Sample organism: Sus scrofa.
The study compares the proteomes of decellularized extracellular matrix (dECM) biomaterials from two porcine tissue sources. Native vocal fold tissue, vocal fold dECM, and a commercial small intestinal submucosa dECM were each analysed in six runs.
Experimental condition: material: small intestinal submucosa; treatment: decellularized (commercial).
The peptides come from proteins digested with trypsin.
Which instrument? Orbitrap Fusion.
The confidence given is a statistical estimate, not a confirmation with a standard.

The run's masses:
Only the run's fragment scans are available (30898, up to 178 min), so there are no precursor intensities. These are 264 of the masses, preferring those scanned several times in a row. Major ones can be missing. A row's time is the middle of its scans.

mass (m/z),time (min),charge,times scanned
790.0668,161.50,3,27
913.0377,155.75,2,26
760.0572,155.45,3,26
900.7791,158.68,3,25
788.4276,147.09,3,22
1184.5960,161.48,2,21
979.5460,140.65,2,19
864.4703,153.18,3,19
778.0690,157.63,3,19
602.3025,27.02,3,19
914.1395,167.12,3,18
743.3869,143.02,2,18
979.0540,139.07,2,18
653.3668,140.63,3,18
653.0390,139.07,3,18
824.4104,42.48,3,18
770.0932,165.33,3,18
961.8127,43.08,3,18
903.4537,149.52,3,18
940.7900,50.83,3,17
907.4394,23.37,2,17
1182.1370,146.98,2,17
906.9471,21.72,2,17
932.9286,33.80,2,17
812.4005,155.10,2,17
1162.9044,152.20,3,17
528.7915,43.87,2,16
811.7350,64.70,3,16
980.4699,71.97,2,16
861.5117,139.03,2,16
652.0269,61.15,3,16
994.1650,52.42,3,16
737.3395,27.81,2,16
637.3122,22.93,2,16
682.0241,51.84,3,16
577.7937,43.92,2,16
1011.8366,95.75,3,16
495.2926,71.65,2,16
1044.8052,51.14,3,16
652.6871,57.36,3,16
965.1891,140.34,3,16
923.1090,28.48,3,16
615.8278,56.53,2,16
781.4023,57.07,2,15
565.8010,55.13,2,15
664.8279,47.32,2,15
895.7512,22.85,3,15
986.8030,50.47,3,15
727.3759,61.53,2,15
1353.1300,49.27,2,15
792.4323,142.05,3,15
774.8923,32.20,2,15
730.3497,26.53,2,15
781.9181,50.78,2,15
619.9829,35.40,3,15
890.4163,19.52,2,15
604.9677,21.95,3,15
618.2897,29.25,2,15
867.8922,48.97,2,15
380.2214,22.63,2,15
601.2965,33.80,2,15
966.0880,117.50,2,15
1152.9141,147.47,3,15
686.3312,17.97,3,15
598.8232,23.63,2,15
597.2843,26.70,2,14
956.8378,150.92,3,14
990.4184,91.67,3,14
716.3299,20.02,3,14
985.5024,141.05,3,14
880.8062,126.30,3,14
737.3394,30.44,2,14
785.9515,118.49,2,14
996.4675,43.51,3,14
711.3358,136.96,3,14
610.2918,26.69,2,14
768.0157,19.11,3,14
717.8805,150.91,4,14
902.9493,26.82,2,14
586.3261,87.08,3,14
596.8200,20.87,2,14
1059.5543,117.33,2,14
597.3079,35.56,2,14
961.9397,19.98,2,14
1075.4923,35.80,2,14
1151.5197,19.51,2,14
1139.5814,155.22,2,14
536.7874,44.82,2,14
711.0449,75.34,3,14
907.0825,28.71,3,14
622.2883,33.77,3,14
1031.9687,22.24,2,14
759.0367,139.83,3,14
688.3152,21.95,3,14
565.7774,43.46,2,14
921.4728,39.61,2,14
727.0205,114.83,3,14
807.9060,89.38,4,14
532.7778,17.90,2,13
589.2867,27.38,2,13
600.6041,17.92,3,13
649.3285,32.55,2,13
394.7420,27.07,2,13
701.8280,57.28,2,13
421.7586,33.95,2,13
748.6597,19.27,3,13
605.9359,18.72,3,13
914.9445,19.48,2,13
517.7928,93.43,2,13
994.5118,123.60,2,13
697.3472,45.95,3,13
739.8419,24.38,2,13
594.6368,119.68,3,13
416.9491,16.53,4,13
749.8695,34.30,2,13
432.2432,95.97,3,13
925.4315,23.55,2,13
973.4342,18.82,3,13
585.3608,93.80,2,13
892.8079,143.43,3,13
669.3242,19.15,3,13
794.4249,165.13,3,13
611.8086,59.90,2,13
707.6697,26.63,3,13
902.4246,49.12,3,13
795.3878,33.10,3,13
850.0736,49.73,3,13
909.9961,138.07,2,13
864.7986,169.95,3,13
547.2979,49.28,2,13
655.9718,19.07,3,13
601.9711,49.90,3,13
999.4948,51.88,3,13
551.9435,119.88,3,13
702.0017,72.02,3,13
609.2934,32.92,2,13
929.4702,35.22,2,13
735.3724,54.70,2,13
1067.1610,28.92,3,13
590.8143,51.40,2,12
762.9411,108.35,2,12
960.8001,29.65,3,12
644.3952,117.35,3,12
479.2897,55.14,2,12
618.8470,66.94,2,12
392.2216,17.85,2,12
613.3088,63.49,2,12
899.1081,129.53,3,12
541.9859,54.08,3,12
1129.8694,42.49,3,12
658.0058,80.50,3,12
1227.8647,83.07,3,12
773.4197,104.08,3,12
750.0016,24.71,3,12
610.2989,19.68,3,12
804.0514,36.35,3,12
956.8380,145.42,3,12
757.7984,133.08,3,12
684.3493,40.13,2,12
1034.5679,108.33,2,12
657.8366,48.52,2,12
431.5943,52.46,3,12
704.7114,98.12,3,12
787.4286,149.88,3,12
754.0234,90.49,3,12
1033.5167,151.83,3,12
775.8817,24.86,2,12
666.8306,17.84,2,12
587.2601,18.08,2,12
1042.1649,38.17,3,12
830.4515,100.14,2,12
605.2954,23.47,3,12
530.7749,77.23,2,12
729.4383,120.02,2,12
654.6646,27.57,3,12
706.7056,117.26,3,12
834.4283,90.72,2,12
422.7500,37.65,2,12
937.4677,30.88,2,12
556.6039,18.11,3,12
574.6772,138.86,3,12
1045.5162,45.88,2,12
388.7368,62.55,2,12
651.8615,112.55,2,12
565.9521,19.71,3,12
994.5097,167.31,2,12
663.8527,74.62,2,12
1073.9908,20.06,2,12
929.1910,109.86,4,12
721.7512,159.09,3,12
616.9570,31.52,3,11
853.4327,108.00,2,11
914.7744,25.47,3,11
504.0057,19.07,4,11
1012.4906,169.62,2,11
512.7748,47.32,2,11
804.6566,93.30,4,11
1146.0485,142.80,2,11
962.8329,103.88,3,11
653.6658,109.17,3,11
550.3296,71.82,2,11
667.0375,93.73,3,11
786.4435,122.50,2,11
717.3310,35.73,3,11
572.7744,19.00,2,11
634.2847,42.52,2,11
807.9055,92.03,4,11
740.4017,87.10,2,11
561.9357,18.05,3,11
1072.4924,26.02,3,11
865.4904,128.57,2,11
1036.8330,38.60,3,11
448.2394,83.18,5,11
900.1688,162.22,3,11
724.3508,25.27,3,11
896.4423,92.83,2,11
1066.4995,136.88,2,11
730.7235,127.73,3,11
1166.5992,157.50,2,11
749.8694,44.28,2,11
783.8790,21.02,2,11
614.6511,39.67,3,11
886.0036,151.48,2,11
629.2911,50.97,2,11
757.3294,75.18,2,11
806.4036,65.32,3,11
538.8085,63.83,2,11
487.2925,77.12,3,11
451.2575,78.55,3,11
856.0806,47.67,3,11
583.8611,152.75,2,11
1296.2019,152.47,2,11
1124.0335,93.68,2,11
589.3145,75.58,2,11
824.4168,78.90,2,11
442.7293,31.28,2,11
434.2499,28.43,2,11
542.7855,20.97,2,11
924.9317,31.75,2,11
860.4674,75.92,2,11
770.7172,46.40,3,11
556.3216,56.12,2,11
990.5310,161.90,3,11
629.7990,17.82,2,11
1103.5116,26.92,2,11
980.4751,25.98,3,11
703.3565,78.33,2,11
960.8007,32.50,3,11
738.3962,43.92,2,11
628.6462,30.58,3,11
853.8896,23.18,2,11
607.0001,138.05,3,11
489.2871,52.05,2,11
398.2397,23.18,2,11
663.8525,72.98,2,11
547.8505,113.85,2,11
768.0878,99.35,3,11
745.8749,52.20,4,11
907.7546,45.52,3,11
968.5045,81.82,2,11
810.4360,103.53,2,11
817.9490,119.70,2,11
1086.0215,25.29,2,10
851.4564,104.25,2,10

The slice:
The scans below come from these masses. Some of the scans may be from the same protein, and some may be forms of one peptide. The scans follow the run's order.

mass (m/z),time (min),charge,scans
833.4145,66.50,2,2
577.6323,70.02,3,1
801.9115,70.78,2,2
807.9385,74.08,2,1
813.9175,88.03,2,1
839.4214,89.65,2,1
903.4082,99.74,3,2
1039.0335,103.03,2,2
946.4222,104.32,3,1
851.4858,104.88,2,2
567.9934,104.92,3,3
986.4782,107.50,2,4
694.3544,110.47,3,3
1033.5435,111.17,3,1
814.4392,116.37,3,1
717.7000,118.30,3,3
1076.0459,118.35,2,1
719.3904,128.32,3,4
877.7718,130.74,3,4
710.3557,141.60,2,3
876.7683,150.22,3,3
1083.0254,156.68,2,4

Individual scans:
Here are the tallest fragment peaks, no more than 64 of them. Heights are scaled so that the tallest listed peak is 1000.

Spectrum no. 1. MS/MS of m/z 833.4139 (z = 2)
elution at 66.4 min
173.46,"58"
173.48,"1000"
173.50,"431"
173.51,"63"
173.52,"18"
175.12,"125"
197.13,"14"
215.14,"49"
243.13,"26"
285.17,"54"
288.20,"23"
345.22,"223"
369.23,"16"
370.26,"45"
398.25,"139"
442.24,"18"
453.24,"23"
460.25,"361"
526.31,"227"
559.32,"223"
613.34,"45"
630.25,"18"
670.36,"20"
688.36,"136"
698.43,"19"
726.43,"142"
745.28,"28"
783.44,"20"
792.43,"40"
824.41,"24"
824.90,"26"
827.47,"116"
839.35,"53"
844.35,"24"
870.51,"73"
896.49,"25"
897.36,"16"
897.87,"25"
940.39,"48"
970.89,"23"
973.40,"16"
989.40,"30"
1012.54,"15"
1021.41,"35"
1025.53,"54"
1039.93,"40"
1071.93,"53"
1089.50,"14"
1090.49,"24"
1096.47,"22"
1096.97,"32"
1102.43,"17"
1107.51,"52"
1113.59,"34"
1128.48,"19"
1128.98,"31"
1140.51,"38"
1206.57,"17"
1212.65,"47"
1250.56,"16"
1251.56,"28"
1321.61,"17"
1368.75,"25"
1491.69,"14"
Fragment matches:
mz,ion
175.12,y1
197.13,internal LT-H2O
215.14,internal LT
285.17,b2
288.20,y2
345.22,y3
370.26,a3
398.25,b3
442.24,y4-H2O
460.25,y4
526.31,b4
559.32,y5
613.34,b5
670.36,y6-H2O
688.36,y6
698.43,a6
726.43,b6
824.41,precursor-H2O²⁺
824.90,precursor-NH3²⁺
827.47,b7
839.35,y7
1089.50,b9-H2O
1090.49,b9-NH3
1107.51,b9
1140.51,y10
1250.56,y11-H2O
1251.56,y11-NH3
1321.61,b11
Possible sequences:
1) RQIQSLTC(+47.98)EVDGLR (0.90)

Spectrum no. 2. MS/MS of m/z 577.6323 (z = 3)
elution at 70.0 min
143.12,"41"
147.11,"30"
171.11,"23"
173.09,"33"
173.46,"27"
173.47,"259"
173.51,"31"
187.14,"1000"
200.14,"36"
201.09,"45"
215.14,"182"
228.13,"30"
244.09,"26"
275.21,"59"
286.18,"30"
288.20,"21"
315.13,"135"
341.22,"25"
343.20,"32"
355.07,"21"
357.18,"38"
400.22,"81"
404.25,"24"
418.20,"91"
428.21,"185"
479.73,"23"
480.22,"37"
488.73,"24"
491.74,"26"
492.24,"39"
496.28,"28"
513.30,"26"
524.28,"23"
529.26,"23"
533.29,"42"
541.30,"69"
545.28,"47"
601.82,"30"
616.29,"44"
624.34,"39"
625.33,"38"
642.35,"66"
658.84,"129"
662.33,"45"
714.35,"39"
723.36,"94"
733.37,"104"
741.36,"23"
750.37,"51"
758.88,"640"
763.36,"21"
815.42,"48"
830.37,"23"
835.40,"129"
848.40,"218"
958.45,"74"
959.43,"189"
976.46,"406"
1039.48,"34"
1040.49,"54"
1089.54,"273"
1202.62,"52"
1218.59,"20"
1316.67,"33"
Fragment matches:
mz,ion
147.11,y1
173.09,internal AE-CO
187.14,a2
200.14,internal NL-CO
201.09,internal AE
215.14,b2
228.13,internal NL
244.09,internal EN
275.21,y2
286.18,b3
315.13,internal AEN
341.22,internal NLI
357.18,internal ENL
404.25,y3
428.21,internal LAEN
479.73,y8-H2O²⁺
480.22,y8-NH3²⁺
488.73,y8²⁺
529.26,b5
533.29,y4
545.28,y9²⁺
601.82,y10²⁺
624.34,b6-H2O
625.33,b6-NH3
642.35,b6
658.84,y11²⁺
662.33,y5
714.35,y12-H2O²⁺
723.36,y12²⁺
733.37,y6
750.37,y13-NH3²⁺
758.88,y13²⁺
815.42,y14²⁺
848.40,y7
958.45,y8-H2O
959.43,y8-NH3
976.46,y8
1089.54,y9
1202.62,y10
1316.67,y11
Possible sequences:
1) TLAENLIQDAEEEKK (0.99)

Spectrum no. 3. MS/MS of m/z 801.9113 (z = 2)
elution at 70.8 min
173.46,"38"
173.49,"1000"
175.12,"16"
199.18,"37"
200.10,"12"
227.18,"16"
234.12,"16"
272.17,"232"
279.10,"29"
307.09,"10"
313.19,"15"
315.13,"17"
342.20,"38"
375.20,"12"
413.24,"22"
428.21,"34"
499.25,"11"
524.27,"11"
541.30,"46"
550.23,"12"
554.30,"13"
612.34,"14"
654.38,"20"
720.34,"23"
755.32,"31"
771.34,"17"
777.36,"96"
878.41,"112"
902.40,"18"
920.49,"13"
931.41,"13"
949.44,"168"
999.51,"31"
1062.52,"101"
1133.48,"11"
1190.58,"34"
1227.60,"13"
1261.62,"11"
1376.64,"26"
Fragment matches:
mz,ion
175.12,y1
199.18,a2
200.10,internal AQ
227.18,b2
272.17,y2
313.19,internal AQL
315.13,internal DAQ
342.20,b3
413.24,b4
428.21,internal LDAQ
524.27,b5-NH3
541.30,b5
550.23,y4
654.38,b6
720.34,y6
777.36,y7
878.41,y8
949.44,y9
1062.52,y10
1190.58,y11
1261.62,y12
1376.64,y13
Possible sequences:
1) LLDAQLATGGIM(+31.99)DPR (0.90)

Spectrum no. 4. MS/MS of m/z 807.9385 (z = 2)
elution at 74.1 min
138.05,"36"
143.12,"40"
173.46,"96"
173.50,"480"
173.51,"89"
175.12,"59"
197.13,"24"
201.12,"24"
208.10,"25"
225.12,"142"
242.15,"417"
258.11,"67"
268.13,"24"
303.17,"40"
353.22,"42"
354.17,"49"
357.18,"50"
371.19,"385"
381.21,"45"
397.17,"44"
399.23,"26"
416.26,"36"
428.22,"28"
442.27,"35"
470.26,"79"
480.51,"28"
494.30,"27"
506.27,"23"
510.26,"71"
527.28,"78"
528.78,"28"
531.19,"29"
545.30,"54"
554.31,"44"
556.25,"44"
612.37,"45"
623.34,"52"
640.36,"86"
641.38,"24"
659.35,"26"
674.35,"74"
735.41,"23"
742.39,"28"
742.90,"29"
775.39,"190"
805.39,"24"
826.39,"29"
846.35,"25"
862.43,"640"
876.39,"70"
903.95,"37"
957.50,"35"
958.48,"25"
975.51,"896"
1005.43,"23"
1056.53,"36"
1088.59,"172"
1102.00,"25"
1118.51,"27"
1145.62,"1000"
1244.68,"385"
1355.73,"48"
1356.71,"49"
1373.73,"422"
Fragment matches:
mz,ion
175.12,y1
201.12,internal LS
225.12,b2-NH3
242.15,b2
258.11,internal QE
303.17,y2
354.17,b3-NH3
357.18,internal QEV
371.19,b3
399.23,y3-NH3
416.26,y3
442.27,a4
470.26,b4
510.26,b5-NH3
527.28,b5
545.30,y4
612.37,a6
623.34,b6-NH3
640.36,b6
674.35,y5
742.39,y13-H2O²⁺
742.90,y13-H2O²⁺ M+1
775.39,y6
862.43,y7
957.50,y8-H2O
958.48,y8-NH3
975.51,y8
1088.59,y9
1145.62,y10
1244.68,y11
1355.73,y12-H2O
1356.71,y12-NH3
1373.73,y12
Possible sequences:
1) LQEVGILSTEELQR (0.99)

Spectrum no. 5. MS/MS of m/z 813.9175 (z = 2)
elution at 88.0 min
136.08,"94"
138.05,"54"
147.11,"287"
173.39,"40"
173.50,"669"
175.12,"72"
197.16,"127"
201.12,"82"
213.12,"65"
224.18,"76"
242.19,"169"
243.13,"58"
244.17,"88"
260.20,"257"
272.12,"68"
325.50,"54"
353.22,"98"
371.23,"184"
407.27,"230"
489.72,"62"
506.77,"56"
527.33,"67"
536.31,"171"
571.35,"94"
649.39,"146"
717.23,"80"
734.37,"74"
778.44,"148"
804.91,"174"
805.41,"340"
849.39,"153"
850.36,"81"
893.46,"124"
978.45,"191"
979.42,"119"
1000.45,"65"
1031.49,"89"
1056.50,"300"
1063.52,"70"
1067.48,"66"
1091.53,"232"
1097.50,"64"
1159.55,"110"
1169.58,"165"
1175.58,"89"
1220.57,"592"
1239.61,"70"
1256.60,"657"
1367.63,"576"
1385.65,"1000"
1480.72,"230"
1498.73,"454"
Fragment matches:
mz,ion
147.11,y1
201.12,internal SL
224.18,b2-H2O
242.19,b2
243.13,internal IE
260.20,y2
353.22,b3-H2O
371.23,b3
407.27,y3
489.72,b8²⁺
536.31,y4
571.35,b5
649.39,y5
734.37,b6
778.44,y6
804.91,precursor-H2O²⁺
805.41,precursor-NH3²⁺
849.39,b7
893.46,y7
978.45,b8
1056.50,y8
1091.53,b9
1169.58,y9
1220.57,b10
1256.60,y10
1367.63,b11
1385.65,y11
1480.72,b12
1498.73,y12
Possible sequences:
1) KIESLM(+31.99)DEIEFLK (0.90)

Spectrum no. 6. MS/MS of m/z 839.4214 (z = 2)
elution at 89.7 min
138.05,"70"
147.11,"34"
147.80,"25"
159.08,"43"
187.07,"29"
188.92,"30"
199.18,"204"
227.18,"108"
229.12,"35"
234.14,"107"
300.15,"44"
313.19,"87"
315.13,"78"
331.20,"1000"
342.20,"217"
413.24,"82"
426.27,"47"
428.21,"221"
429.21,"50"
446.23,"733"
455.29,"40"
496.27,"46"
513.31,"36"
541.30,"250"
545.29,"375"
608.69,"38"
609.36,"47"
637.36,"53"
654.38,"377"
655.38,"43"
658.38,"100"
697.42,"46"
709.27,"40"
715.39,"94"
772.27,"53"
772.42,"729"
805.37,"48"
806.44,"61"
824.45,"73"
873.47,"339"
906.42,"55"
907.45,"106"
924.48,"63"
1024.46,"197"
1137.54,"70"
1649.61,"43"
Fragment matches:
mz,ion
147.11,y1
159.08,internal TG
187.07,internal DA
199.18,a2
227.18,b2
229.12,internal LD
234.14,y2
300.15,internal LDA
313.19,y3-H2O
315.13,internal DAQ
331.20,y3
342.20,b3
413.24,b4
428.21,y4-H2O
446.23,y4
541.30,b5
545.29,y5
637.36,b6-NH3
654.38,b6
658.38,y6
715.39,y7
772.42,y8
805.37,b7
873.47,y9
906.42,b8
1024.46,y10
1137.54,y11
Possible sequences:
1) LLDAQLC(+47.98)TGGIVDPSK (0.90)

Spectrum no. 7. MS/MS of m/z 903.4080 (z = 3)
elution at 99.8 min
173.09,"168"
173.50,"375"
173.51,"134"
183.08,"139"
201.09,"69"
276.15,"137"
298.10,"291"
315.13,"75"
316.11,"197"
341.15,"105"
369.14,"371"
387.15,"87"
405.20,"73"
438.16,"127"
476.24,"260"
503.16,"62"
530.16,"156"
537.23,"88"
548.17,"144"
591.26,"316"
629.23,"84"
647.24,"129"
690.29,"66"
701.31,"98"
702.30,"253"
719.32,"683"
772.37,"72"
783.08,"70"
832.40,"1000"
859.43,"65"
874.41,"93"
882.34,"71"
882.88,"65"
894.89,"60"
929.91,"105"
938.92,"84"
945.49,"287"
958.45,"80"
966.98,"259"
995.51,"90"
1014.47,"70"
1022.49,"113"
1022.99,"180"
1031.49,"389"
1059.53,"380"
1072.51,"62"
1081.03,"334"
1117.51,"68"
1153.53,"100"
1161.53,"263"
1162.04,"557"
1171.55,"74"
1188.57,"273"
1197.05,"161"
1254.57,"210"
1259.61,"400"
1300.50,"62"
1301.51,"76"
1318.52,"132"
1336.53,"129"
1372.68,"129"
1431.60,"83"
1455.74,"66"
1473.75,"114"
Fragment matches:
mz,ion
173.09,a2
183.08,b2-H2O
201.09,b2
276.15,y2
298.10,b3-H2O
315.13,internal AEN
316.11,b3
369.14,b4-H2O
387.15,b4
405.20,y3
476.24,y4
530.16,b5-H2O
548.17,b5
591.26,y5
629.23,b6-H2O
647.24,b6
701.31,y6-H2O
702.30,y6-NH3
719.32,y6
832.40,y7
929.91,b17-H2O²⁺
938.92,b17²⁺
945.49,y8
958.45,y17-NH3²⁺
966.98,y17²⁺
1022.49,y18-H2O²⁺
1022.99,y18-NH3²⁺
1031.49,y18²⁺
1059.53,y9
1072.51,y19-NH3²⁺
1081.03,y19²⁺
1161.53,y20²⁺
1162.04,y20²⁺ M+1
1171.55,y10-NH3
1188.57,y10
1197.05,y21²⁺
1254.57,y22²⁺
1259.61,y11
1318.52,b12-H2O
1336.53,b12
1372.68,y12
1431.60,b13-H2O
1455.74,y13-H2O
1473.75,y13
Possible sequences:
1) EADAC(+58.01)VESEDKTLAENLIQDAEEK (0.99)

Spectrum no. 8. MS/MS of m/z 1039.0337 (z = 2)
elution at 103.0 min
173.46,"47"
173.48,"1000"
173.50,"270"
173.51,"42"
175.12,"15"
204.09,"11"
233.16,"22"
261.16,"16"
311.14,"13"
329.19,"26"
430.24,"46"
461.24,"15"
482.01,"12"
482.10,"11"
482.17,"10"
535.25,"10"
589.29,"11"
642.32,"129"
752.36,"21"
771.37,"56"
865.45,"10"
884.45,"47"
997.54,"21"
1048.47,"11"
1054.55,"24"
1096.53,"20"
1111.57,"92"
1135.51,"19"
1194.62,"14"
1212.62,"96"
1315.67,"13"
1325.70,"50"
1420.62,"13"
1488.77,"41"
Fragment matches:
mz,ion
175.12,y1
233.16,a2
261.16,b2
329.19,y3
430.24,y4
461.24,b4
589.29,b5
642.32,y6
752.36,b6
771.37,y7
865.45,b7
884.45,y8
997.54,y9
1054.55,y10
1111.57,y11
1194.62,y12-H2O
1212.62,y12
1325.70,y13
1488.77,y14
Possible sequences:
1) FLEAQYLTGGLIEPDTPGR (0.99)

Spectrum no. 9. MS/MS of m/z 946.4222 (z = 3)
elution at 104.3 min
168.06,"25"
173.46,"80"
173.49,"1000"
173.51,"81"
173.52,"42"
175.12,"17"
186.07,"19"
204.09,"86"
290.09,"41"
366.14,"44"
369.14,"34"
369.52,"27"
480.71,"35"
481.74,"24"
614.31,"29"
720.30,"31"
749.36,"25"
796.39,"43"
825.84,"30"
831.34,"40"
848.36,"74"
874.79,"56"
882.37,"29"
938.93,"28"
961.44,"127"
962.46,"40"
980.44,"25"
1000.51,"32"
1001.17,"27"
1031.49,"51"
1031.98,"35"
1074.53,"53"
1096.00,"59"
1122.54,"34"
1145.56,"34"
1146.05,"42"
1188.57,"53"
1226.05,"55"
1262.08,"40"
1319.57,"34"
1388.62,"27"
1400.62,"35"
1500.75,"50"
Fragment matches:
mz,ion
369.14,b4-H2O
720.30,y6
831.34,y7-NH3
848.36,y7
882.37,b16²⁺
961.44,y8
1031.49,y18²⁺
1074.53,y9
1096.00,y19²⁺
1145.56,y20²⁺
1188.57,y10
1226.05,y21²⁺
Possible sequences:
1) EADAC(+58.01)VESEDKTLAENLIQDAEEEK (0.90)

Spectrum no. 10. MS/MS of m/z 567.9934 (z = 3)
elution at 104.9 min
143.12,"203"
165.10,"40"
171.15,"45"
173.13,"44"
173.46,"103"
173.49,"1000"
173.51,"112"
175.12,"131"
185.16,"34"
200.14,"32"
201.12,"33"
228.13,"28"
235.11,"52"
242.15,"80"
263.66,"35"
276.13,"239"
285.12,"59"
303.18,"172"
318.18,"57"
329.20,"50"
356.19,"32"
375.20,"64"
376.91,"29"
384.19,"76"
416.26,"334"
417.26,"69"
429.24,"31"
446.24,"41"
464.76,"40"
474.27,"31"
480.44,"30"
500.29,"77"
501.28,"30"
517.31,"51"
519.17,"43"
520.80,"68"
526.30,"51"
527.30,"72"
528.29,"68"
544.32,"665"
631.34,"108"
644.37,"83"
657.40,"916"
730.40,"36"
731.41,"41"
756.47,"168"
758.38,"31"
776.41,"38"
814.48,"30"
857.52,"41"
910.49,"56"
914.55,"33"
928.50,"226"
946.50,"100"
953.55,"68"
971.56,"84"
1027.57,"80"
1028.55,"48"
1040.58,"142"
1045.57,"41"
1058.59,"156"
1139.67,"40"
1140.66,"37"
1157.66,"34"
Fragment matches:
mz,ion
143.12,a2
173.13,internal TV-CO
175.12,y1
200.14,internal QV-CO
201.12,internal TV
228.13,internal QV
242.15,internal LQ
276.13,internal FQ
303.18,y2
318.18,b3
329.20,y5²⁺
375.20,internal FQV
416.26,y3
446.24,b4
474.27,internal FQVV
520.80,y10-H2O²⁺
527.30,b5-H2O
544.32,y4
644.37,b6
657.40,y5
731.41,b7
756.47,y6
857.52,y7
914.55,y8
928.50,b10-H2O
946.50,b10
953.55,y9-H2O
971.56,y9
1027.57,b11-H2O
1028.55,b11-NH3
1040.58,y10-H2O
1045.57,b11
1058.59,y10
1157.66,y11
Possible sequences:
1) GLFQVVSGGTVLQLQR (0.99)

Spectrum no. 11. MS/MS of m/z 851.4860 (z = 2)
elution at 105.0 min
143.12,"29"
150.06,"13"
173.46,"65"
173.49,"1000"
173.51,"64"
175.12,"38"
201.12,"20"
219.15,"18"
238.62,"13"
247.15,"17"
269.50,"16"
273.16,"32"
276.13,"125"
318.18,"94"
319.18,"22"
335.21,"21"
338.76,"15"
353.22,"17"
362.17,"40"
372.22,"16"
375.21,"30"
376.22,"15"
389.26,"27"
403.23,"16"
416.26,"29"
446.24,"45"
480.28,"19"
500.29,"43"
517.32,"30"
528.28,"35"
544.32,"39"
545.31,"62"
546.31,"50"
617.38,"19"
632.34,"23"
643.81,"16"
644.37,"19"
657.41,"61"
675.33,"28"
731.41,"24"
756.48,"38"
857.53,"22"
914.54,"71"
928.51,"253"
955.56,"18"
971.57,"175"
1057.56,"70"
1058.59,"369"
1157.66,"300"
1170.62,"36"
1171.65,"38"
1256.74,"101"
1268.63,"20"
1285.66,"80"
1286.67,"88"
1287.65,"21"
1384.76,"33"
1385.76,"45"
The same neutral mass as scan 10, in a different charge state and at about the same time. Recurring here: scan 10's y4, y5, y6, y7, y8, y9, y10 and y11.
Fragment matches:
mz,ion
143.12,a2
175.12,y1
318.18,b3
416.26,y3
446.24,b4
517.32,a5
528.28,b5-NH3
544.32,y4
545.31,b5
644.37,b6
657.41,y5
731.41,b7
756.48,y6
857.53,y7
914.54,y8
971.57,y9
1058.59,y10
1157.66,y11
1256.74,y12
Possible sequences:
1) GLFQVVSGGTVLQLQR (0.99)
Probably mixed in: AVFVDLEPTVIDEVR (2+, m/z 851.46): y3 403.23, y8 928.51, y9 1057.56, y11 1285.66

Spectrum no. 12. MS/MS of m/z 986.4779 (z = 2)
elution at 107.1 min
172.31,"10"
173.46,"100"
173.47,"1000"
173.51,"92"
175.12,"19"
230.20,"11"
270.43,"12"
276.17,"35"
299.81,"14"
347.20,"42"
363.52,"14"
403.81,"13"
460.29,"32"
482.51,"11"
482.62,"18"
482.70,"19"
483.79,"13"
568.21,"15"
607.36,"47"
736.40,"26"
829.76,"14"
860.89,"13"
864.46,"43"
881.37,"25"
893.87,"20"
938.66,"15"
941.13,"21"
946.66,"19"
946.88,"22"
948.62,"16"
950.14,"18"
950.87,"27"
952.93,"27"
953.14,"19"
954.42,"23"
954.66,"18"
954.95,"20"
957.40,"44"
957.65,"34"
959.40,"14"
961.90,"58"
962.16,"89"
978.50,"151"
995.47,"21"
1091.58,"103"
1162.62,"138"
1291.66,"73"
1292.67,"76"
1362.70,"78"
Fragment matches:
mz,ion
175.12,y1
276.17,y2
347.20,y3
460.29,y4
607.36,y5
736.40,y6
864.46,y7
881.37,b8
978.50,y8
1091.58,y9
1162.62,y10
1291.66,y11
1292.67,y11 M+1
1362.70,y12
Possible sequences:
1) LDFSM(+15.99)AEALNQEFLATR (0.99)

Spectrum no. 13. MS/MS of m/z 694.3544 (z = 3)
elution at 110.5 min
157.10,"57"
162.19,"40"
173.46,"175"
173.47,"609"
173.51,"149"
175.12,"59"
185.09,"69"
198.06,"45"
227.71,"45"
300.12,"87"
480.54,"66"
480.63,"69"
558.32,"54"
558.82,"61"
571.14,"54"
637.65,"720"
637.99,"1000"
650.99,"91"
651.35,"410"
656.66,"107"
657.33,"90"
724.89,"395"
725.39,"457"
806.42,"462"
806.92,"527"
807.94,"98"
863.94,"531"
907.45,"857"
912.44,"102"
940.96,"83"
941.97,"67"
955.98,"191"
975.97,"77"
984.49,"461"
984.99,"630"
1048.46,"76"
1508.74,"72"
Fragment matches:
mz,ion
175.12,y1
300.12,internal PSD
637.65,y16³⁺
637.99,y16³⁺ M+1
651.35,y11²⁺
656.66,y17³⁺
724.89,y12²⁺
725.39,y12²⁺ M+1
806.42,y13²⁺
806.92,y13²⁺ M+1
863.94,y14²⁺
907.45,y15²⁺
955.98,y16²⁺
975.97,y17-NH3²⁺
984.49,y17²⁺
984.99,y17²⁺ M+1
Possible sequences:
1) LGPSDYFGEIALLM(+15.99)NRP(+15.99)R (0.50)

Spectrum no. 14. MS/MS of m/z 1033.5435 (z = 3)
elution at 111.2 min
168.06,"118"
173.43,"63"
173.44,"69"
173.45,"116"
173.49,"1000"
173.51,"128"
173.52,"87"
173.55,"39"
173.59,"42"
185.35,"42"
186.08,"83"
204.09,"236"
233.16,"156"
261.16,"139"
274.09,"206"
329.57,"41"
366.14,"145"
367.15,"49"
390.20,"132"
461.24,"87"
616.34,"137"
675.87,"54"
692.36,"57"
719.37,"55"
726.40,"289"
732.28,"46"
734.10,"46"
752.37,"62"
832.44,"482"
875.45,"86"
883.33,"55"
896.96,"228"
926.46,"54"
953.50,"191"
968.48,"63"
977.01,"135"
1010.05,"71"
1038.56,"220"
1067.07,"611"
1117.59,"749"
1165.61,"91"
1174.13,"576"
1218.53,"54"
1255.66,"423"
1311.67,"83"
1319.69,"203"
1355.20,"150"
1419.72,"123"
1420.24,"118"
Against scan 8, this peptide measures about 1021.56 Da heavier. Recurring here: that scan's b2, b4 and b6.
Fragment matches:
mz,ion
233.16,a2
261.16,b2
390.20,b3
461.24,b4
616.34,y5
675.87,y12²⁺
726.40,y13²⁺
752.37,b6
832.44,y15²⁺
896.96,y16²⁺
953.50,y17²⁺
1010.05,y18²⁺
1038.56,y19²⁺
1067.07,y20²⁺
1117.59,y21²⁺
1165.61,y22-NH3²⁺
1174.13,y22²⁺
1255.66,y23²⁺
1319.69,y24²⁺
1355.20,y25²⁺
1419.72,y26²⁺
Possible sequences:
1) FLEAQYLTGGLIEPDTPGRVPLDEALQR (0.99)

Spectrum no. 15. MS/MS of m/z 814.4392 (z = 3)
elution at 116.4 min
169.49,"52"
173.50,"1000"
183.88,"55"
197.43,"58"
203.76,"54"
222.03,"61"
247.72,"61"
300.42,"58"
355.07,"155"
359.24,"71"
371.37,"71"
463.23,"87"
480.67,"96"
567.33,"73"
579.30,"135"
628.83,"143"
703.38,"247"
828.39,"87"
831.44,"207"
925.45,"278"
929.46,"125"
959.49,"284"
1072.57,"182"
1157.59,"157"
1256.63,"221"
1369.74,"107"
Fragment matches:
mz,ion
359.24,y3
579.30,b10²⁺
628.83,b11²⁺
703.38,y7
831.44,y8
929.46,b8
959.49,y9
1072.57,y10
1157.59,b10
1256.63,b11
1369.74,b12
Possible sequences:
1) ERVESLSQVEVILQQSAADIAR (0.90)

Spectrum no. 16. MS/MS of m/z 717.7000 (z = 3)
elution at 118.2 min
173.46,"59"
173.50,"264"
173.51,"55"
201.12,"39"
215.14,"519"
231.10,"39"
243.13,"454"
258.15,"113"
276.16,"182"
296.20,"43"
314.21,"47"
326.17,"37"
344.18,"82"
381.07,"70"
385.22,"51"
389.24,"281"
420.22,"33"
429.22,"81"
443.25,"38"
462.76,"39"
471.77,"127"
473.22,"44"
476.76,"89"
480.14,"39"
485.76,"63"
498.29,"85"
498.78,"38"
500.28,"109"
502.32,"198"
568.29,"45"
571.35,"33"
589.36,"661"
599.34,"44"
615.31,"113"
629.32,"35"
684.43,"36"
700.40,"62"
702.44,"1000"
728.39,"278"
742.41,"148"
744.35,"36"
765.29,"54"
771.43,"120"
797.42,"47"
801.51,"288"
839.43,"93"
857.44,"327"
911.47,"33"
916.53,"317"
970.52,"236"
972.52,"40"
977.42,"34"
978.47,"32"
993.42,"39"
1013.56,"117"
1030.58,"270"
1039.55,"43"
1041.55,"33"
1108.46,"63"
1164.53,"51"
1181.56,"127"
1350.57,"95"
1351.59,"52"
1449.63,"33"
Fragment matches:
mz,ion
201.12,internal LS
215.14,a2
231.10,internal ET
243.13,b2
258.15,y2-H2O
276.16,y2
296.20,internal LSL-H2O
314.21,internal LSL
326.17,b3-H2O
344.18,b3
381.07,internal C(+47.98)ND
385.22,internal LRD
389.24,y3
420.22,b7-H2O²⁺
429.22,b7²⁺
443.25,internal SLLE
473.22,b4
476.76,b8-H2O²⁺
480.14,internal C(+47.98)NDV
485.76,b8²⁺
500.28,internal TELR
502.32,y4
571.35,y5-H2O
589.36,y5
684.43,y6-H2O
702.44,y6
742.41,b6
801.51,y7
839.43,b7-H2O
857.44,b7
916.53,y8
970.52,b8
1013.56,y9-NH3
1030.58,y9
1181.56,y10
Possible sequences:
1) IETELRDIC(+47.98)NDVLSLLEK (0.90)

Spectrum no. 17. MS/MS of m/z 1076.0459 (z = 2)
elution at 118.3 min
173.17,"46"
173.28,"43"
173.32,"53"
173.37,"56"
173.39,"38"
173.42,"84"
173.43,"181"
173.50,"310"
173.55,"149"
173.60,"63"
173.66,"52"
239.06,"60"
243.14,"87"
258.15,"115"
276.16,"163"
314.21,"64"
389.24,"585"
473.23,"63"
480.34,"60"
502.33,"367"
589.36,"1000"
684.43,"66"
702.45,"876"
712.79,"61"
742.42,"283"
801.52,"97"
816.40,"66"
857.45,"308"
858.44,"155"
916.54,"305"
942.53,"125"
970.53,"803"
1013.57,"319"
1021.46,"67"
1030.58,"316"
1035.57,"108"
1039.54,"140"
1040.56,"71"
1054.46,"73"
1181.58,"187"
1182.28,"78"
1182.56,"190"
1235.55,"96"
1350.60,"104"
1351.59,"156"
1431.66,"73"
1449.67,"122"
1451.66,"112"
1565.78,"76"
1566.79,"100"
The same neutral mass as scan 16, at another charge and at about the same time. Shared peaks include scan 16's y3, y4, y5, y6, y7, y8, y9 and y10.
Fragment matches:
mz,ion
243.14,b2
258.15,y2-H2O
276.16,y2
314.21,internal LSL
389.24,y3
473.23,b4
502.33,y4
589.36,y5
684.43,y6-H2O
702.45,y6
742.42,b6
801.52,y7
816.40,b14-H2O²⁺
857.45,b7
916.54,y8
970.53,b8
1013.57,y9-NH3
1030.58,y9
1181.58,y10
1235.55,b10
1350.60,b11
1431.66,b12-H2O
1449.67,b12
1565.78,y13
1566.79,y13 M+1
Possible sequences:
1) IETELRDIC(+47.98)NDVLSLLEK (0.90)

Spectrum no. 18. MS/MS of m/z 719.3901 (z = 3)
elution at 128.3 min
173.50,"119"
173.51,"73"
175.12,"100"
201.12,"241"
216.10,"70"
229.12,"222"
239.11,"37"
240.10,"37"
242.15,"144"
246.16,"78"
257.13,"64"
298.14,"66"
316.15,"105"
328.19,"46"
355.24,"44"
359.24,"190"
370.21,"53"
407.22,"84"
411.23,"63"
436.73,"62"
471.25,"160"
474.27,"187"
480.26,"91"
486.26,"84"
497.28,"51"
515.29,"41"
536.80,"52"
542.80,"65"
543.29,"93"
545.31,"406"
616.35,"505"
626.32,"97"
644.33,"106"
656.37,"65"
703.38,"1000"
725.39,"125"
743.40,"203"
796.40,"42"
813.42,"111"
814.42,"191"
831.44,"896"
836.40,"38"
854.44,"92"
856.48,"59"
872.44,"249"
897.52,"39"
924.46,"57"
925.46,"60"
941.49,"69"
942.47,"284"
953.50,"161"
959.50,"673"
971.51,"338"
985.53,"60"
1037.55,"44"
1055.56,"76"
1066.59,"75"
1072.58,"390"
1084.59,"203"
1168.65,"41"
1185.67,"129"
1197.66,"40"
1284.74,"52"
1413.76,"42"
Relative to scan 15, this peptide measures about 285.15 Da lighter. The peaks in common include scan 15's y3, y7, y8, y9 and y10. Shifted by that mass: that scan's b8 to 644.33 (b6 here), b10 to 872.44 (b8 here), b12 to 1084.59 (b10 here).
Fragment matches:
mz,ion
175.12,y1
201.12,a2
216.10,internal SQ
229.12,b2
242.15,internal LQ
246.16,y2
257.13,internal QQ
298.14,b3-H2O
316.15,b3
328.19,internal VEV
355.24,internal ILQ
359.24,y3
370.21,internal LQQ
407.22,y8-H2O²⁺
411.23,b4-H2O
471.25,y9-H2O²⁺
474.27,y4
480.26,y9²⁺
536.80,y10²⁺
545.31,y5
616.35,y6
626.32,b6-H2O
644.33,b6
703.38,y7
725.39,b7-H2O
743.40,b7
813.42,y8-H2O
814.42,y8-NH3
831.44,y8
854.44,b8-H2O
872.44,b8
941.49,y9-H2O
942.47,y9-NH3
953.50,b9-H2O
959.50,y9
971.51,b9
1055.56,y10-NH3
1066.59,b10-H2O
1072.58,y10
1084.59,b10
1168.65,y11-NH3
1185.67,y11
1284.74,y12
Possible sequences:
1) VESLSQVEVILQQSAADIAR (0.99)

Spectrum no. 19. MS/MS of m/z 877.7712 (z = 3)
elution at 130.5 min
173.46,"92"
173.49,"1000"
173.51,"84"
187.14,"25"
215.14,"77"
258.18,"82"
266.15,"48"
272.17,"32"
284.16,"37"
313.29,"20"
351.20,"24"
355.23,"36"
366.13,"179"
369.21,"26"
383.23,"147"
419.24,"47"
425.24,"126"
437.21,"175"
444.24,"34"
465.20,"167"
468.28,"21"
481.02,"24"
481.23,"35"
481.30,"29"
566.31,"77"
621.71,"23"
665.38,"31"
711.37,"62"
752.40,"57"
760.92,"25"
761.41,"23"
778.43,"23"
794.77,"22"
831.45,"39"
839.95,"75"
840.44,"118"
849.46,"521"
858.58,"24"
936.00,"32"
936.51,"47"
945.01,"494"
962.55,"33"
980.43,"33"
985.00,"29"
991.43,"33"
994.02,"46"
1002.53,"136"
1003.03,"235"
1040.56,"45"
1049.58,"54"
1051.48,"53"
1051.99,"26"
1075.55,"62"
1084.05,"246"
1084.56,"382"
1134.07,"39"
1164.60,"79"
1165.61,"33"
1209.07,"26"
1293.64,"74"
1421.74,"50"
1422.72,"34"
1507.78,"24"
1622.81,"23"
Fragment matches:
mz,ion
187.14,a2
215.14,b2
266.15,internal PSV-H2O
272.17,y2
284.16,internal PSV
366.13,b3
419.24,y3
425.24,y7²⁺
437.21,a4
465.20,b4
566.31,y4
665.38,y5
711.37,y12²⁺
752.40,y6
760.92,y13²⁺
831.45,y7-H2O
839.95,y15²⁺
840.44,y15²⁺ M+1
849.46,y7
936.00,y17-H2O²⁺
936.51,y17-NH3²⁺
945.01,y17²⁺
962.55,y8
994.02,y18-NH3²⁺
1002.53,y18²⁺
1003.03,y18²⁺ M+1
1049.58,y9
1075.55,y19-NH3²⁺
1084.05,y19²⁺
1084.56,y19²⁺ M+1
1164.60,y10
1209.07,y21²⁺
1293.64,y11
1421.74,y12
Possible sequences:
1) ITC(+47.98)VYDPLGTVKEDSLPSVFFPR (0.90)

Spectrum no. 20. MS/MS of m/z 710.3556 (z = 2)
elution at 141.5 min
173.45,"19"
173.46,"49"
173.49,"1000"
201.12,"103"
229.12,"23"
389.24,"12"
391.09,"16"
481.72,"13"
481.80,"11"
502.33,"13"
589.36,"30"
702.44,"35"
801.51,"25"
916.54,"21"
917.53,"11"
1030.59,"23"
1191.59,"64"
Compared with scan 17, the neutral mass is about 731.38 Da lighter. Shared peaks include scan 17's y3, y4, y5, y6, y7, y8 and y9.
Fragment matches:
mz,ion
201.12,a2
229.12,b2
389.24,y3
391.09,internal C(+58.01)ND
502.33,y4
589.36,y5
702.44,y6
801.51,y7
916.54,y8
1030.59,y9
1191.59,y10
Possible sequences:
1) DIC(+58.01)NDVLSLLEK (0.99)

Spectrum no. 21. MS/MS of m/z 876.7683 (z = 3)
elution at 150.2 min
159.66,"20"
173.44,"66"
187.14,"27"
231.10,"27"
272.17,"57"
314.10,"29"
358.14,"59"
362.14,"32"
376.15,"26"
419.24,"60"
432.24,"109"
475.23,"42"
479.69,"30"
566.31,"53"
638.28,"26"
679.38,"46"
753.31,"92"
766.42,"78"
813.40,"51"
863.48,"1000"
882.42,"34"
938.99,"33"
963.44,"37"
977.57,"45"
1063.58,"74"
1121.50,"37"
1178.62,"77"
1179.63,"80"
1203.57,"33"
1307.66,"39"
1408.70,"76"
Fragment matches:
mz,ion
187.14,a2
231.10,internal TE
272.17,y2
358.14,b3-H2O
376.15,b3
419.24,y3
432.24,y7²⁺
475.23,b4
566.31,y4
638.28,b5
679.38,y5
753.31,b6
766.42,y6
863.48,y7
963.44,b8
1063.58,y9
1121.50,b10
1178.62,y10
1179.63,y10 M+1
1307.66,y11
1408.70,y12
Possible sequences:
1) ITC(+58.01)VYDPLGTVTEDSLPSLFFPR (0.99)

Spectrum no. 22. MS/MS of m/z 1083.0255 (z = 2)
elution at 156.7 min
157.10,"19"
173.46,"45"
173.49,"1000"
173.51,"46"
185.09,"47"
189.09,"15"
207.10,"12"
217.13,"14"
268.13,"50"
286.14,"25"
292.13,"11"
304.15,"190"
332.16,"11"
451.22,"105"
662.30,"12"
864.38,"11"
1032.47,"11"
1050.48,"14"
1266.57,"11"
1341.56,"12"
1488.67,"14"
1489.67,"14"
Fragment matches:
mz,ion
189.09,y2-H2O
207.10,y2
286.14,y3-H2O
292.13,internal FSG
304.15,y3
332.16,internal FPS
451.22,y4
864.38,b8
1032.47,b10-H2O
1050.48,b10
1266.57,b12-H2O
1488.67,b14
1489.67,b14 M+1
Possible sequences:
1) IYQGSEADSVFSGFLIFPST (0.90)

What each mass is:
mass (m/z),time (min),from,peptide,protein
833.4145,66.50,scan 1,RQIQSLTC(+47.98)EVDGLR,Peripherin (A0A480NB69)
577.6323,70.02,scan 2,TLAENLIQDAEEEKK,Olfactomedin-like domain-containing protein (A0A4X1SIJ4)
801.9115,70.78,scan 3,LLDAQLATGGIM(+31.99)DPR,Plectin (A0A480MMV1)
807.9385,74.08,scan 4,LQEVGILSTEELQR,Plectin (A0A480MMV1)
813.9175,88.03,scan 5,KIESLM(+31.99)DEIEFLK,Peripherin (A0A480NB69)
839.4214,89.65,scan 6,LLDAQLC(+47.98)TGGIVDPSK,Plectin (A0A480MMV1)
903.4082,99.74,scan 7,EADAC(+58.01)VESEDKTLAENLIQDAEEK,a variant or close relative of Olfactomedin-like domain-containing protein (A0A4X1SIJ4)
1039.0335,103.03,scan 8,FLEAQYLTGGLIEPDTPGR,Plectin (A0A480MMV1)
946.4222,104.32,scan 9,EADAC(+58.01)VESEDKTLAENLIQDAEEEK,Olfactomedin-like domain-containing protein (A0A4X1SIJ4)
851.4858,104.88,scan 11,GLFQVVSGGTVLQLQR,C1QA
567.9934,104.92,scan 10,GLFQVVSGGTVLQLQR,C1QA
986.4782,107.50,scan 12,LDFSM(+15.99)AEALNQEFLATR,a variant or close relative of Peripherin (A0A480NB69)
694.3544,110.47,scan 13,LGPSDYFGEIALLM(+15.99)NRP(+15.99)R (uncertain),"PRKAR1A, if the peptide is right"
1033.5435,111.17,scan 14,FLEAQYLTGGLIEPDTPGRVPLDEALQR,Plectin (A0A480MMV1)
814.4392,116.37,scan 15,ERVESLSQVEVILQQSAADIAR,Laminin subunit beta-1 (A0A8D1QYF3)
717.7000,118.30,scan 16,IETELRDIC(+47.98)NDVLSLLEK,YWHAZ
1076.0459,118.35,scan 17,IETELRDIC(+47.98)NDVLSLLEK,YWHAZ
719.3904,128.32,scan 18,VESLSQVEVILQQSAADIAR,Laminin subunit beta-1 (A0A8D1QYF3)
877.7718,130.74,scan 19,ITC(+47.98)VYDPLGTVKEDSLPSVFFPR,Olfactomedin-like domain-containing protein (A0A4X1SIJ4)
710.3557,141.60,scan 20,DIC(+58.01)NDVLSLLEK,YWHAZ
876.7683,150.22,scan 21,ITC(+58.01)VYDPLGTVTEDSLPSLFFPR,a variant or close relative of Olfactomedin-like domain-containing protein (A0A4X1SIJ4)
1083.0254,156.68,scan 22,IYQGSEADSVFSGFLIFPST,C1QA

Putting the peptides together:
- Scans 1, 5 and 12: 3 peptides of Peripherin (A0A480NB69) or of its close relatives.
- Scans 2, 7, 9, 19 and 21: 5 peptides of Olfactomedin-like domain-containing protein (A0A4X1SIJ4) or of its close relatives.
- Scans 3, 4, 6, 8 and 14: 5 peptides of Plectin (A0A480MMV1). These scans cover residues 2669-2682, 3144-3159, 3810-3824 and 4398-4425 of its 4558 residues.
- Scans 10, 11 and 22: 2 peptides of Complement C1q subcomponent subunit A (C1QA, Q69DL0). These scans cover residues 198-213 and 228-247 of its 247 residues.
- Scans 15 and 18: 2 peptides of Laminin subunit beta-1 (A0A8D1QYF3). These scans cover residues 1643-1664 of its 1848 residues.
- Scans 16, 17 and 20: 2 peptides of Tyrosine 3-monooxygenase/tryptophan 5-monooxygenase activation protein zeta (YWHAZ, A0A8D0K004). These scans cover residues 103-120 of its 262 residues.